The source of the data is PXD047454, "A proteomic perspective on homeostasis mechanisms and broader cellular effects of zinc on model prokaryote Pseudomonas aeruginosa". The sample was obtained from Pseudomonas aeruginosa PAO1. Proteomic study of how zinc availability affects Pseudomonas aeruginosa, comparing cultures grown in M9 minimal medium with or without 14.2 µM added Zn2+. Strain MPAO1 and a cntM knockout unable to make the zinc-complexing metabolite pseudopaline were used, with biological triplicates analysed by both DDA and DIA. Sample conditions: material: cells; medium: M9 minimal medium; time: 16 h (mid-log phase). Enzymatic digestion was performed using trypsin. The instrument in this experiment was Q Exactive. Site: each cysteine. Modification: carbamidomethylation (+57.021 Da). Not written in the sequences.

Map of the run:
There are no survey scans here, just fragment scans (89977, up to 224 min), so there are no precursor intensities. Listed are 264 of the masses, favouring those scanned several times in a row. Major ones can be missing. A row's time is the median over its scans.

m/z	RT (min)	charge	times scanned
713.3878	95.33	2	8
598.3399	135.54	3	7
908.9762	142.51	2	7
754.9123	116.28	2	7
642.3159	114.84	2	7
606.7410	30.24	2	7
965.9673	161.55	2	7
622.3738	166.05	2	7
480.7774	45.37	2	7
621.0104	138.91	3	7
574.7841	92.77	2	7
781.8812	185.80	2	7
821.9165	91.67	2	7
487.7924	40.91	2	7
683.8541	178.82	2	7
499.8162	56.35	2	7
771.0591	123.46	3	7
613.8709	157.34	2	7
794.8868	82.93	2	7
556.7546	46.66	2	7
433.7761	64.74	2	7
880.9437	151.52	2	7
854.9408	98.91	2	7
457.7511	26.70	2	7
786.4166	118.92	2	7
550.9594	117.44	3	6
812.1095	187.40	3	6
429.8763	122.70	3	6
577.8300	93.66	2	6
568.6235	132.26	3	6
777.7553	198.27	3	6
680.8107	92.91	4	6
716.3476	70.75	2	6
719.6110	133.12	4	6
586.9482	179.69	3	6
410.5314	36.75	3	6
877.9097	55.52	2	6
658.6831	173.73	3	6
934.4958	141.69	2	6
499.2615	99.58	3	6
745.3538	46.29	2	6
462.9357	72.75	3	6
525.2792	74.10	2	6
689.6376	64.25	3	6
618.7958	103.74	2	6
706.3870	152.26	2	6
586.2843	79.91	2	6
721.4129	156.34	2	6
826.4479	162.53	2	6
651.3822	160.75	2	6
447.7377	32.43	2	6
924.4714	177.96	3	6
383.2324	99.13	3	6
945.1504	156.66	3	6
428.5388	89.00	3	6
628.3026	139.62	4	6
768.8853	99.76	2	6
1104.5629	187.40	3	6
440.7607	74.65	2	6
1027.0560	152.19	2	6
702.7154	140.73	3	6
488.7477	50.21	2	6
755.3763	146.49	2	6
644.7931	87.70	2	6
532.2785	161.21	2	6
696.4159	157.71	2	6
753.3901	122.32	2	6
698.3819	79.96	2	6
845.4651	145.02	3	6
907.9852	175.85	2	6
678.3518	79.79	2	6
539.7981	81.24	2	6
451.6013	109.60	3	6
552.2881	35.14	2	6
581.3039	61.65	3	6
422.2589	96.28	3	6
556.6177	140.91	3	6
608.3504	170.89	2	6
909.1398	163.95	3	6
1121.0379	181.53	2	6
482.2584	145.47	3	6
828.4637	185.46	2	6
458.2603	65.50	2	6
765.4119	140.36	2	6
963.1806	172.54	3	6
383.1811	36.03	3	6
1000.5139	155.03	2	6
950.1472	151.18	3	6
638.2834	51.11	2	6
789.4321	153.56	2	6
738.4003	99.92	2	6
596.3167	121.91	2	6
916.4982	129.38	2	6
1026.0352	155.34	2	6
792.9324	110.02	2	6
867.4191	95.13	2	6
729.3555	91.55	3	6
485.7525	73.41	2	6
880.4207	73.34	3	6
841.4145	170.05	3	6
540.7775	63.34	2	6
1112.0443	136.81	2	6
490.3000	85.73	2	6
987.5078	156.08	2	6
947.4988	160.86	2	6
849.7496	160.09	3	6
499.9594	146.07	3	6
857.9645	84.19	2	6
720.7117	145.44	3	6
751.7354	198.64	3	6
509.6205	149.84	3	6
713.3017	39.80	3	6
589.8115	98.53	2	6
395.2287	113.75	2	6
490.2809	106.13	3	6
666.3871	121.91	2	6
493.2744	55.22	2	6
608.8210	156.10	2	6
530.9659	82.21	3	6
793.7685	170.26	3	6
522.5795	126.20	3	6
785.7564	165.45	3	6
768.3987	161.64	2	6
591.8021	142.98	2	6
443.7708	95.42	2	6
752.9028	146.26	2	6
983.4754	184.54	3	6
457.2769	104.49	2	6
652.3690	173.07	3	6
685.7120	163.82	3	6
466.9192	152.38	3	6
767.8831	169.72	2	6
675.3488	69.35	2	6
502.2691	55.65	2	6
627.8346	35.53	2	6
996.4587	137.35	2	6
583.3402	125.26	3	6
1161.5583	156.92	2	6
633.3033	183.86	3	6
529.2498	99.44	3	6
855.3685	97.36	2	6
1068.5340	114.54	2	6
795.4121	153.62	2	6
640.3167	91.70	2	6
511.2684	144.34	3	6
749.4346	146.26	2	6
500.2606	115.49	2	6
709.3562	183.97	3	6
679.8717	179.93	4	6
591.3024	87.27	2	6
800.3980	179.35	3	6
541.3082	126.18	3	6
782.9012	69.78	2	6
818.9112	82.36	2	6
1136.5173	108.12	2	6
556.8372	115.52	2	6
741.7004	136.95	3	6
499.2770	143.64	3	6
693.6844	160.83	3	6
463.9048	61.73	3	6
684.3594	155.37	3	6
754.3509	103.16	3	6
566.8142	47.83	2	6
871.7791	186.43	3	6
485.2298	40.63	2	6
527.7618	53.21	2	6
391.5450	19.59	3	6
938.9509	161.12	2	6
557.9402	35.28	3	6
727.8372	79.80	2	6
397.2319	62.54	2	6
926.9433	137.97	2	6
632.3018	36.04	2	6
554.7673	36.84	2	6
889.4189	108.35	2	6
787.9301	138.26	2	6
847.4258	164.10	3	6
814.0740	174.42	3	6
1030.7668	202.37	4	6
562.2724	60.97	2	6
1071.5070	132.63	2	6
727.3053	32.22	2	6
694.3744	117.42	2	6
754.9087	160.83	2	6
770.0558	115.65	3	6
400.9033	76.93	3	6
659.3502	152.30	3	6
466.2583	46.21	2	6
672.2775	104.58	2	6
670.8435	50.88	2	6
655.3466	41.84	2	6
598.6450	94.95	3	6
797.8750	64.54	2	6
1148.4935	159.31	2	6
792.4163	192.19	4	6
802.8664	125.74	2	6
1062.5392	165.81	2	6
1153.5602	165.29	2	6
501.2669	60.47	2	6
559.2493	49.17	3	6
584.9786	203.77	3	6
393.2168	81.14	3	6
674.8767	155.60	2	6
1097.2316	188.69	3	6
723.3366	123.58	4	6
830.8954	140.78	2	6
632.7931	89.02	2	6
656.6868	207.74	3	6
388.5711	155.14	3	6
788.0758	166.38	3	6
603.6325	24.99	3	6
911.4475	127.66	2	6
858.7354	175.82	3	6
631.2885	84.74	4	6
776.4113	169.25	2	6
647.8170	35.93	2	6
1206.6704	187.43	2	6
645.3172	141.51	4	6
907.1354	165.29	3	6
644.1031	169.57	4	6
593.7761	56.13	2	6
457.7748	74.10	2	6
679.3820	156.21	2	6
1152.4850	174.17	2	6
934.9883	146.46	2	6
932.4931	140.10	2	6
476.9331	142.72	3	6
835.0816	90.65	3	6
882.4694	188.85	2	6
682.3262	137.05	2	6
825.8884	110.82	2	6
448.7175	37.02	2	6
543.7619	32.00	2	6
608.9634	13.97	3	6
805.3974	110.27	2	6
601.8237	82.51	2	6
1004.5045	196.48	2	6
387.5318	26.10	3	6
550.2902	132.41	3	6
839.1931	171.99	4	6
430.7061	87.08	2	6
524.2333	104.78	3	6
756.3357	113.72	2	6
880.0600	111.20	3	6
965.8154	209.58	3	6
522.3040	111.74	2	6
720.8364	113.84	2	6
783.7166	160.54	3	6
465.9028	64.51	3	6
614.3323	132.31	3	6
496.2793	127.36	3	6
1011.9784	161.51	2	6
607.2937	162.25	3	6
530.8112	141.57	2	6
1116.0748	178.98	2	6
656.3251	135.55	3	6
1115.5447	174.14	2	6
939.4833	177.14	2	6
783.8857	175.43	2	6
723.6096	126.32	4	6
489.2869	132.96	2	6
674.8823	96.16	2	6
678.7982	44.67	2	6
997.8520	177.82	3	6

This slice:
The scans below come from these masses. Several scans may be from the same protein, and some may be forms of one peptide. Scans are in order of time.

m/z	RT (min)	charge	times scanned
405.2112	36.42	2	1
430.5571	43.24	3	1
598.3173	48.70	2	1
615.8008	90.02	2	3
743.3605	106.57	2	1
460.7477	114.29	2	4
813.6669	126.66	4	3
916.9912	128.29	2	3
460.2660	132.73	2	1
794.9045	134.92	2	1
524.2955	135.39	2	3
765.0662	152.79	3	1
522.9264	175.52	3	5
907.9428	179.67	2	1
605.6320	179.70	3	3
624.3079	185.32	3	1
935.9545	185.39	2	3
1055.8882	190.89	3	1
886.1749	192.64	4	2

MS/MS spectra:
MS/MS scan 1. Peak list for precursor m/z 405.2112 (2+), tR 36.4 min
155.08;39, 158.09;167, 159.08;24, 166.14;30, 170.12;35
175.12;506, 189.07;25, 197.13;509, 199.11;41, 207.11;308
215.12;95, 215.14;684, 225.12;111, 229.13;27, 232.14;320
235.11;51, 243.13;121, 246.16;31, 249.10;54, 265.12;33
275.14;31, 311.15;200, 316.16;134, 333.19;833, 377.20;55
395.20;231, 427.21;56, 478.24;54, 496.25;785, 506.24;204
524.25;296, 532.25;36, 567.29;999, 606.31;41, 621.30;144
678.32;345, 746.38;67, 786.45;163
Candidates:
* ELAYTGR (near certain)
Protein: Probable enoyl-CoA hydratase/isomerase (PA1821, Q9I2S4)
Fragment assignments:
175.12 → y1
232.14 → y2
333.19 → y3
496.25 → y4
567.29 → y5
243.13 → b2
158.09 → y1-NH3
215.12 → y2-NH3
316.16 → y3-NH3
478.24 → y4-H2O
275.14 → y5-H2O++
225.12 → b2-H2O
215.14 → a2
159.08 → internal TG
207.11 → internal AY-CO
235.11 → internal AY
265.12 → internal YT
Apparently also in the isolation window: MGPEGYR [z=2] - b2 189.07, y3 395.20, y4 524.25, y5 621.30, y6 678.32

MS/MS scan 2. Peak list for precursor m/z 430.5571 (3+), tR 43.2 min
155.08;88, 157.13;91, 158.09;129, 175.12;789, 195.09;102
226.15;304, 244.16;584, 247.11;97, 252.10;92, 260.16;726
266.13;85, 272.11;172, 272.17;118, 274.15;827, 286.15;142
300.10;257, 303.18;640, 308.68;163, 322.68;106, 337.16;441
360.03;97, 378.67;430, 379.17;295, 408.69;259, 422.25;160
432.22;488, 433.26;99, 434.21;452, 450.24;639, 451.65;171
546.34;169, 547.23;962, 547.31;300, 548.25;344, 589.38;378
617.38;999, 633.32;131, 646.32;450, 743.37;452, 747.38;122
Candidates:
* AAHGLPPVDEQR (near certain)
Protein: N-acetylmuramic acid 6-phosphate phosphatase (mupP, Q9HZ62)
Fragment assignments:
175.12 → y1
303.18 → y2
432.22 → y3
646.32 → y5
743.37 → y6
337.16 → b4
450.24 → b5
274.15 → b6++
322.68 → b7++
158.09 → y1-NH3
286.15 → y2-NH3
422.25 → a5

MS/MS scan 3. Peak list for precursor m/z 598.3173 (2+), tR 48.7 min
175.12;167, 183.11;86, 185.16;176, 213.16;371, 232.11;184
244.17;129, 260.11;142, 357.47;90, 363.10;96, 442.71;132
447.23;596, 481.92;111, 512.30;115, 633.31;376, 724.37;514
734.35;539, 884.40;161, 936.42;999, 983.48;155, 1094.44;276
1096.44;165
Candidates:
* VLVCPDHVTR (near certain)
Protein: N-acetylmuramic acid 6-phosphate phosphatase (mupP, Q9HZ62)
Fragment assignments:
175.12 → y1
512.30 → y4
724.37 → y6
884.40 → y7
442.71 → y7++
983.48 → y8
213.16 → b2
185.16 → a2
Apparently also in the isolation window: VCSDTWGGSAR [z=2] - b2 260.11, y5 447.23, y6 633.31, y7 734.35, y9 936.42

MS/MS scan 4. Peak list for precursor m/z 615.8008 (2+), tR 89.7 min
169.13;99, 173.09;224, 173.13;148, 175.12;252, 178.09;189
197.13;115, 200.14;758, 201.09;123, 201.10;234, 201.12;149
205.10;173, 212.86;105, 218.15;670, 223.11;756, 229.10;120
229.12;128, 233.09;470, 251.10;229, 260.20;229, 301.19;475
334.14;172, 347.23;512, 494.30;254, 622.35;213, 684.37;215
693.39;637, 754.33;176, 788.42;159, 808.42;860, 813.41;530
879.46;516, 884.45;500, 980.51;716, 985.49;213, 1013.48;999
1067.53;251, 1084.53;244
Candidates:
* YSTADAQFSIK (near certain)
Protein: Probable enoyl-CoA hydratase/isomerase (PA1821, Q9I2S4)
Fragment assignments:
260.20 → y2
347.23 → y3
494.30 → y4
622.35 → y5
693.39 → y6
808.42 → y7
879.46 → y8
980.51 → y9
1067.53 → y10
251.10 → b2
233.09 → b2-H2O
334.14 → b3-H2O
223.11 → a2
173.09 → internal TA
173.13 → internal SI-CO
201.12 → internal SI
Apparently also in the isolation window: RVEAEVEAEAK [z=2] - y2 218.15, b6 684.37, b7 813.41, b8 884.45, b9 1013.48, b10 1084.53

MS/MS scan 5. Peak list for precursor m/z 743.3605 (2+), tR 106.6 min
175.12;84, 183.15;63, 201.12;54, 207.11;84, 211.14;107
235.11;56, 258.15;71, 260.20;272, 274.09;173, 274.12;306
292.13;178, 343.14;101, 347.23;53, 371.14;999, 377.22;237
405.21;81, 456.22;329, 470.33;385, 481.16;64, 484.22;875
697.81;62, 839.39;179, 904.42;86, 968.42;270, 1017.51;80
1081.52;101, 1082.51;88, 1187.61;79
Candidates:
* FSGLIETM[Oxidation]DESIK (near certain)
Protein: ornithine decarboxylase (speC, Q9HVQ3)
Fragment assignments:
260.20 → y2
347.23 → y3
839.39 → y7
968.42 → y8
1081.52 → y9
235.11 → b2
292.13 → b3
405.21 → b4
1017.51 → y9-CH4SO
1187.61 → y11-CH4SO
274.12 → b3-H2O
207.11 → a2
377.22 → a4
258.15 → internal SGL

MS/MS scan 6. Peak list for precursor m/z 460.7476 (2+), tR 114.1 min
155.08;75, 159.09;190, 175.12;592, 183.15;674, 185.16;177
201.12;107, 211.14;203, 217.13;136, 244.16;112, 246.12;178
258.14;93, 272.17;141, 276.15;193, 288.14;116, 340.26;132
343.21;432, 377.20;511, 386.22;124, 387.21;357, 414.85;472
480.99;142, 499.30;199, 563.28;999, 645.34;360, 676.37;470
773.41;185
Candidates:
* FPIWTEK (near certain)
Protein: ornithine decarboxylase (speC, Q9HVQ3)
Fragment assignments:
276.15 → y2
377.20 → y3
563.28 → y4
676.37 → y5
387.21 → y6++
645.34 → b5
258.14 → y2-H2O
217.13 → a2
183.15 → internal PI-CO
211.14 → internal PI
159.09 → immonium W

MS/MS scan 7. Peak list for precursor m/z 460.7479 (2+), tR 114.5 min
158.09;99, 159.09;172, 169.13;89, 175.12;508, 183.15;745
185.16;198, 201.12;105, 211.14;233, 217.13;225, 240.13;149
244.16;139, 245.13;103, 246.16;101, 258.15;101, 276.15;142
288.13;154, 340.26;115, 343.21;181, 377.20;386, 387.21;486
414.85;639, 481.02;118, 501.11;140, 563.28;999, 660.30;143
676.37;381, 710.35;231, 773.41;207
Same precursor as scan 6 and at about the same time. Shared peaks include scan 6's y2, y3, y4, y5 and y6++.
Candidates:
* FPIWTEK (near certain)
Protein: ornithine decarboxylase (speC, Q9HVQ3)
Fragment assignments:
276.15 → y2
377.20 → y3
563.28 → y4
676.37 → y5
773.41 → y6
387.21 → y6++
245.13 → b2
258.15 → y2-H2O
217.13 → a2
183.15 → internal PI-CO
211.14 → internal PI
288.13 → internal WT
159.09 → immonium W

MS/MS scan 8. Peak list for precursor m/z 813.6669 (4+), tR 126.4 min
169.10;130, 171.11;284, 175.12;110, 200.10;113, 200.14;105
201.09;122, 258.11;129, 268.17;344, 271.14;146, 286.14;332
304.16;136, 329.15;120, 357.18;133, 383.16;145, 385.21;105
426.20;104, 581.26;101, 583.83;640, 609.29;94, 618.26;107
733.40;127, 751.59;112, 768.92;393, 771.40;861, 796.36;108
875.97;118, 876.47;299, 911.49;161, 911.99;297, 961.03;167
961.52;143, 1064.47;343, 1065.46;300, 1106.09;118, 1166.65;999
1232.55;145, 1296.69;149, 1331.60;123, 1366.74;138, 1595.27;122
Candidates: none found

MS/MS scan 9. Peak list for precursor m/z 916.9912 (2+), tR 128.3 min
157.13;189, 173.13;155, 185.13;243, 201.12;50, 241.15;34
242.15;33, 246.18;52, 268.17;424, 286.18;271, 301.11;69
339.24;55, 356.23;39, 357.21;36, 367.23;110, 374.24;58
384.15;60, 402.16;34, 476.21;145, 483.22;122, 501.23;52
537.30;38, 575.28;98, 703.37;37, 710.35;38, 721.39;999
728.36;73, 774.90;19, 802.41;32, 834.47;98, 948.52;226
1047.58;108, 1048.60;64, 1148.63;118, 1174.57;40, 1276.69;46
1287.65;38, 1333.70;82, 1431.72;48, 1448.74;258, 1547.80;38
Candidates:
* LASLLFSQRDNWQVR (toss-up)
Protein: CdaR family transcriptional regulator (DY940_04905, A0ABD7K7W7), if the peptide is right
Fragment assignments:
1448.74 → y11
185.13 → b2
1431.72 → b12
367.23 → b4-H2O
157.13 → a2
Apparently also in the isolation window: AITVNGQTVNIPSYQVK [z=2] - y2 246.18, b3 286.18, y3 374.24, y4 537.30, y6 721.39, y7 834.47, y8 948.52, y10 1148.63, y11 1276.69, y12 1333.70

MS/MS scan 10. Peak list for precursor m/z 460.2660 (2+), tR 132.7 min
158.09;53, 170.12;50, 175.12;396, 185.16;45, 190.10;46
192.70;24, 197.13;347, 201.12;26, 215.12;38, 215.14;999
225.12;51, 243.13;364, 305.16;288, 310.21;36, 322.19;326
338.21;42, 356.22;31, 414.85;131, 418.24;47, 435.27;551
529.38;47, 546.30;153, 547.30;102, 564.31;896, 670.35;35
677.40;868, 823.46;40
Candidates:
* EIIEIFR (near certain)
Protein: Probable enoyl-CoA hydratase/isomerase (PA1821, Q9I2S4)
Fragment assignments:
175.12 → y1
322.19 → y2
435.27 → y3
564.31 → y4
677.40 → y5
243.13 → b2
356.22 → b3
158.09 → y1-NH3
305.16 → y2-NH3
418.24 → y3-NH3
546.30 → y4-H2O
225.12 → b2-H2O
338.21 → b3-H2O
215.14 → a2

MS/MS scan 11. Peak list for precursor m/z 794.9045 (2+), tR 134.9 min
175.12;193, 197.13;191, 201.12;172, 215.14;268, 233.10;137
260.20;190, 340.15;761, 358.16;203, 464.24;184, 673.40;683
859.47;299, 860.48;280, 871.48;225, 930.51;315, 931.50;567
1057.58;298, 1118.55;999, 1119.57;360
Candidates:
* EIDIGMAADVGTLQR (very likely)
Protein: Probable enoyl-CoA hydratase/isomerase (PA1821, Q9I2S4)
Fragment assignments:
175.12 → y1
673.40 → y6
859.47 → y8
930.51 → y9
1118.55 → y11
358.16 → b3
340.15 → b3-H2O
215.14 → a2

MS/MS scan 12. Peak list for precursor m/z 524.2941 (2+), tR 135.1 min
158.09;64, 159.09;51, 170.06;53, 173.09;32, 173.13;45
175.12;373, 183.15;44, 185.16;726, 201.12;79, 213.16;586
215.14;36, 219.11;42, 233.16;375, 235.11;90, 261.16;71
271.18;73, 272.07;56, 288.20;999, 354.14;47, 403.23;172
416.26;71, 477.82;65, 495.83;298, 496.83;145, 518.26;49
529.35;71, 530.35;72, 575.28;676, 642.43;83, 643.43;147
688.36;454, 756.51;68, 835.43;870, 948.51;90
Candidates:
* VLFIGDDLR (near certain)
Protein: N-acetylmuramic acid 6-phosphate phosphatase (mupP, Q9HZ62)
Fragment assignments:
175.12 → y1
288.20 → y2
403.23 → y3
518.26 → y4
575.28 → y5
688.36 → y6
835.43 → y7
948.51 → y8
213.16 → b2
158.09 → y1-NH3
271.18 → y2-NH3
185.16 → a2
233.16 → internal LF-CO
261.16 → internal LF

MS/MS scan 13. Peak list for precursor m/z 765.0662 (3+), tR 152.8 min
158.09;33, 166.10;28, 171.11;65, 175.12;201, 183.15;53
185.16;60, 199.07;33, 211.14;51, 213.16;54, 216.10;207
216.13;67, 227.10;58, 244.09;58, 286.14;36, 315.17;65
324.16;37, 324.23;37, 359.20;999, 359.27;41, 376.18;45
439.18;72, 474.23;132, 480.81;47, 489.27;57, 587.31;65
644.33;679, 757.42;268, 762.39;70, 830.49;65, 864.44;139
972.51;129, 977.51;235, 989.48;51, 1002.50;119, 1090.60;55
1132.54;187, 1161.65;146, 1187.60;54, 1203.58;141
Candidates:
* SKPDPEPLLLACSQLGIDPSR (near certain)
Protein: N-acetylmuramic acid 6-phosphate phosphatase (mupP, Q9HZ62)
Fragment assignments:
175.12 → y1
359.20 → y3
474.23 → y4
587.31 → y5
644.33 → y6
757.42 → y7
972.51 → y9
1132.54 → y10
1203.58 → y11
216.13 → b2
376.18 → b7++
864.44 → b8
489.27 → b9++
1090.60 → b10
1161.65 → b11
158.09 → y1-NH3
171.11 → internal LG
183.15 → internal PL-CO
211.14 → internal PL
216.10 → internal SQ
227.10 → internal PE
286.14 → internal GID
324.16 → internal PEP
324.23 → internal PLL
439.18 → internal PDPE

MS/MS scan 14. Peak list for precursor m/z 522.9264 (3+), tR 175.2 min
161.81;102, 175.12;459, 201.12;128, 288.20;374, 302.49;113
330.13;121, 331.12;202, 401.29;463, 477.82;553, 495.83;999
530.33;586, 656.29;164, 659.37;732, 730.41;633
Candidates:
* TNDLETYAEEIIR (near certain)
Protein: ornithine decarboxylase (speC, Q9HVQ3)
Fragment assignments:
175.12 → y1
288.20 → y2
401.29 → y3
530.33 → y4
659.37 → y5
730.41 → y6
331.12 → b3
656.29 → b6-H2O
330.13 → internal AEE

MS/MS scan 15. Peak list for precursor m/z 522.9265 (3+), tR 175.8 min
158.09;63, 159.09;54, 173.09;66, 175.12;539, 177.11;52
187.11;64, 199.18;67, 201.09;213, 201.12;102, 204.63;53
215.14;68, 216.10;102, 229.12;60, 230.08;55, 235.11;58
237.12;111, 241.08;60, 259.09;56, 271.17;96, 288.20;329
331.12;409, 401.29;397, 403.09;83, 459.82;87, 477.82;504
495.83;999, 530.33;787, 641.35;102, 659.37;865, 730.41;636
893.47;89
Same precursor as scan 14. The peaks in common include that scan's b3, y1, y2, y3, y4, y5 and y6.
Candidates:
* TNDLETYAEEIIR (near certain)
Protein: ornithine decarboxylase (speC, Q9HVQ3)
Fragment assignments:
175.12 → y1
288.20 → y2
401.29 → y3
530.33 → y4
659.37 → y5
730.41 → y6
893.47 → y7
216.10 → b2
331.12 → b3
158.09 → y1-NH3
271.17 → y2-NH3
173.09 → internal AE-CO
201.09 → internal AE
201.12 → internal DL-CO
229.12 → internal DL
230.08 → internal ND
235.11 → internal YA
241.08 → internal EE-H2O
259.09 → internal EE

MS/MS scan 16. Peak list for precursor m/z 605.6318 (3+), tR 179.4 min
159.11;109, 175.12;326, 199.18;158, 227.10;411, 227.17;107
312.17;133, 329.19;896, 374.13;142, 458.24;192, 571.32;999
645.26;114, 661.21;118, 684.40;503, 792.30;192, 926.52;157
Candidates:
* EDFGDDLPEIILEPGR (very likely)
Protein: ornithine decarboxylase (speC, Q9HVQ3)
Fragment assignments:
175.12 → y1
329.19 → y3
458.24 → y4
571.32 → y5
684.40 → y6
926.52 → y8
792.30 → b7
312.17 → y3-NH3
374.13 → b3-H2O
661.21 → b6-H2O
199.18 → internal II-CO
227.10 → internal PE
227.17 → internal II

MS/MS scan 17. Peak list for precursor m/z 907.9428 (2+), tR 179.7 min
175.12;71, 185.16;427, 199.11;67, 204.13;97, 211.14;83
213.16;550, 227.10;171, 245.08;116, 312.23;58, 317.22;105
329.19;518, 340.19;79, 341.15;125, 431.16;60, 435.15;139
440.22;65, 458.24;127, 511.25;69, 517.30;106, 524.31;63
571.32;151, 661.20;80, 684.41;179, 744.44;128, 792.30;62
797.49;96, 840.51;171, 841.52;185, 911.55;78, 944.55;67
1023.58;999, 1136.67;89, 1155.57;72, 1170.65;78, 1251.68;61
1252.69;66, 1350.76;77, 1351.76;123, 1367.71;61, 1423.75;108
Same neutral mass as scan 16, in a different charge state and at about the same time. The peaks in common include that scan's b7, y1, y3, y4, y5 and y6.
Candidates:
* EDFGDDLPEIILEPGR (near certain)
Protein: ornithine decarboxylase (speC, Q9HVQ3)
Fragment assignments:
175.12 → y1
329.19 → y3
458.24 → y4
571.32 → y5
684.41 → y6
797.49 → y7
1023.58 → y9
1136.67 → y10
1251.68 → y11
1423.75 → y13
245.08 → b2
792.30 → b7
440.22 → y4-H2O
431.16 → b4-H2O
661.20 → b6-H2O
199.11 → internal PE-CO
211.14 → internal LP
227.10 → internal PE
340.19 → internal LPE
435.15 → internal DFGD
1252.69 → y11 isotope

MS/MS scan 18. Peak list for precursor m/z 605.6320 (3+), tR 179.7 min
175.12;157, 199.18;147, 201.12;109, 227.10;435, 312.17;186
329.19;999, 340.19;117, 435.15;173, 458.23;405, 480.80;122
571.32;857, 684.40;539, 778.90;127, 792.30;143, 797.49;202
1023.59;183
Same precursor as scan 16 and at about the same time. Shared peaks include that scan's b7, y1, y3, y4, y5 and y6.
Candidates:
* EDFGDDLPEIILEPGR (very likely)
Protein: ornithine decarboxylase (speC, Q9HVQ3)
Fragment assignments:
175.12 → y1
329.19 → y3
458.23 → y4
571.32 → y5
684.40 → y6
797.49 → y7
1023.59 → y9
792.30 → b7
312.17 → y3-NH3
227.10 → internal PE
340.19 → internal LPE
435.15 → internal DFGD

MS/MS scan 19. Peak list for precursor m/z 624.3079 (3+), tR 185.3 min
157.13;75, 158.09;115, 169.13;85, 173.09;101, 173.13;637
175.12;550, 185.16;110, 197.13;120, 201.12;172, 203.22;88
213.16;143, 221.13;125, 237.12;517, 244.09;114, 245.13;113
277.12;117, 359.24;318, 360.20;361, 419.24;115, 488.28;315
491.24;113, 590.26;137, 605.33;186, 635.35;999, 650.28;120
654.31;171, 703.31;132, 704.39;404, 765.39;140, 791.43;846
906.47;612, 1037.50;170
Candidates:
* TYADQAALMDGVFELAR (very likely)
Protein: Probable enoyl-CoA hydratase/isomerase (PA1821, Q9I2S4)
Fragment assignments:
175.12 → y1
359.24 → y3
488.28 → y4
635.35 → y5
791.43 → y7
906.47 → y8
1037.50 → y9
158.09 → y1-NH3
237.12 → a2
244.09 → internal DQ
245.13 → internal LM
277.12 → internal FE

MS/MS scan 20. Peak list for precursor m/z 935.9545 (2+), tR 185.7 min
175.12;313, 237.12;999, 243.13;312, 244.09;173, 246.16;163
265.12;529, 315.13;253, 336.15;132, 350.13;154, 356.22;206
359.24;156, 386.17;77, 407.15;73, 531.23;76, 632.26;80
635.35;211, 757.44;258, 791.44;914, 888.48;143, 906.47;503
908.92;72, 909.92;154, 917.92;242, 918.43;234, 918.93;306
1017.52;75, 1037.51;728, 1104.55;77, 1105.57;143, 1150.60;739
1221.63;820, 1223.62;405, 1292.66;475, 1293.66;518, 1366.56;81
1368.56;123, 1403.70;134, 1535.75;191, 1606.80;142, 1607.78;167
Same neutral mass as scan 19, in a different charge state and at about the same time. Shared peaks include scan 19's y1, y3, y5, y7, y8 and y9.
Candidates:
* TYADQAALMDGVFELAR (near certain)
Protein: Probable enoyl-CoA hydratase/isomerase (PA1821, Q9I2S4)
Fragment assignments:
175.12 → y1
246.16 → y2
359.24 → y3
635.35 → y5
791.44 → y7
906.47 → y8
1037.51 → y9
1150.60 → y10
1221.63 → y11
1292.66 → y12
1535.75 → y14
1606.80 → y15
265.12 → b2
336.15 → b3
1403.70 → y13-NH3
632.26 → b6-H2O
237.12 → a2
243.13 → internal EL
244.09 → internal DQ
315.13 → internal ADQ
350.13 → internal YAD
386.17 → internal ADQA
1293.66 → y12 isotope

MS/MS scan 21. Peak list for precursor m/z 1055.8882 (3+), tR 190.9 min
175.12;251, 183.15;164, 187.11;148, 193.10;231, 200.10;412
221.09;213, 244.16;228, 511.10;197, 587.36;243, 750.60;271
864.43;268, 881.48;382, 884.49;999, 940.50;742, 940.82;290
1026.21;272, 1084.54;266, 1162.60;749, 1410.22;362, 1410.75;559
Candidates: unknown

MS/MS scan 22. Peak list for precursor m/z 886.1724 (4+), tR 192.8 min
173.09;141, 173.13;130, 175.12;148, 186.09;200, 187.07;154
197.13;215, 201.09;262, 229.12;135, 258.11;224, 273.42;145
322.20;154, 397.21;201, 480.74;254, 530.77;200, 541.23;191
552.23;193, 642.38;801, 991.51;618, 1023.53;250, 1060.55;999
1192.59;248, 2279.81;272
Candidates: not identified

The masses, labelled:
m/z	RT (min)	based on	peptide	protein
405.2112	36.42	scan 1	ELAYTGR	Probable enoyl-CoA hydratase/isomerase (Q9I2S4)
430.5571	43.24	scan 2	AAHGLPPVDEQR	mupP
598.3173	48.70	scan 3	VLVCPDHVTR	mupP
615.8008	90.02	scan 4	YSTADAQFSIK	Probable enoyl-CoA hydratase/isomerase (Q9I2S4)
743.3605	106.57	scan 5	FSGLIETM[Oxidation]DESIK	speC
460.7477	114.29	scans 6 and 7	FPIWTEK	speC
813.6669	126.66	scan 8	unlabelled	-
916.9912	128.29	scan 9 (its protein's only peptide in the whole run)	LASLLFSQRDNWQVR (uncertain)	CdaR family transcriptional regulator (A0ABD7K7W7), if the peptide is right (rests on one peptide)
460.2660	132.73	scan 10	EIIEIFR	Probable enoyl-CoA hydratase/isomerase (Q9I2S4)
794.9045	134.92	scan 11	EIDIGMAADVGTLQR	Probable enoyl-CoA hydratase/isomerase (Q9I2S4)
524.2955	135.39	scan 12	VLFIGDDLR	mupP
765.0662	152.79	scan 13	SKPDPEPLLLACSQLGIDPSR	mupP
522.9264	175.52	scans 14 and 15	TNDLETYAEEIIR	speC
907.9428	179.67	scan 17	EDFGDDLPEIILEPGR	speC
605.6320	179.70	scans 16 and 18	EDFGDDLPEIILEPGR	speC
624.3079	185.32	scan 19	TYADQAALMDGVFELAR	Probable enoyl-CoA hydratase/isomerase (Q9I2S4)
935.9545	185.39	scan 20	TYADQAALMDGVFELAR	Probable enoyl-CoA hydratase/isomerase (Q9I2S4)
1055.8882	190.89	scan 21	unlabelled	-
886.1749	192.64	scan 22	unlabelled	-

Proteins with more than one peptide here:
- Scans 1, 4, 10, 11, 19 and 20: 5 peptides of Probable enoyl-CoA hydratase/isomerase (PA1821, Q9I2S4). These scans cover residues 36-42, 133-158, 170-176 and 192-208 of its 270 residues.
- Scans 2, 3, 12 and 13: 4 peptides of N-acetylmuramic acid 6-phosphate phosphatase (mupP, Q9HZ62). These scans cover residues 33-44 and 135-174 of its 226 residues.
- Scans 5, 6, 7, 14, 15, 16, 17 and 18: 4 peptides of ornithine decarboxylase (speC, Q9HVQ3). These scans cover residues 236-248, 252-267 and 302-321 of its 387 residues.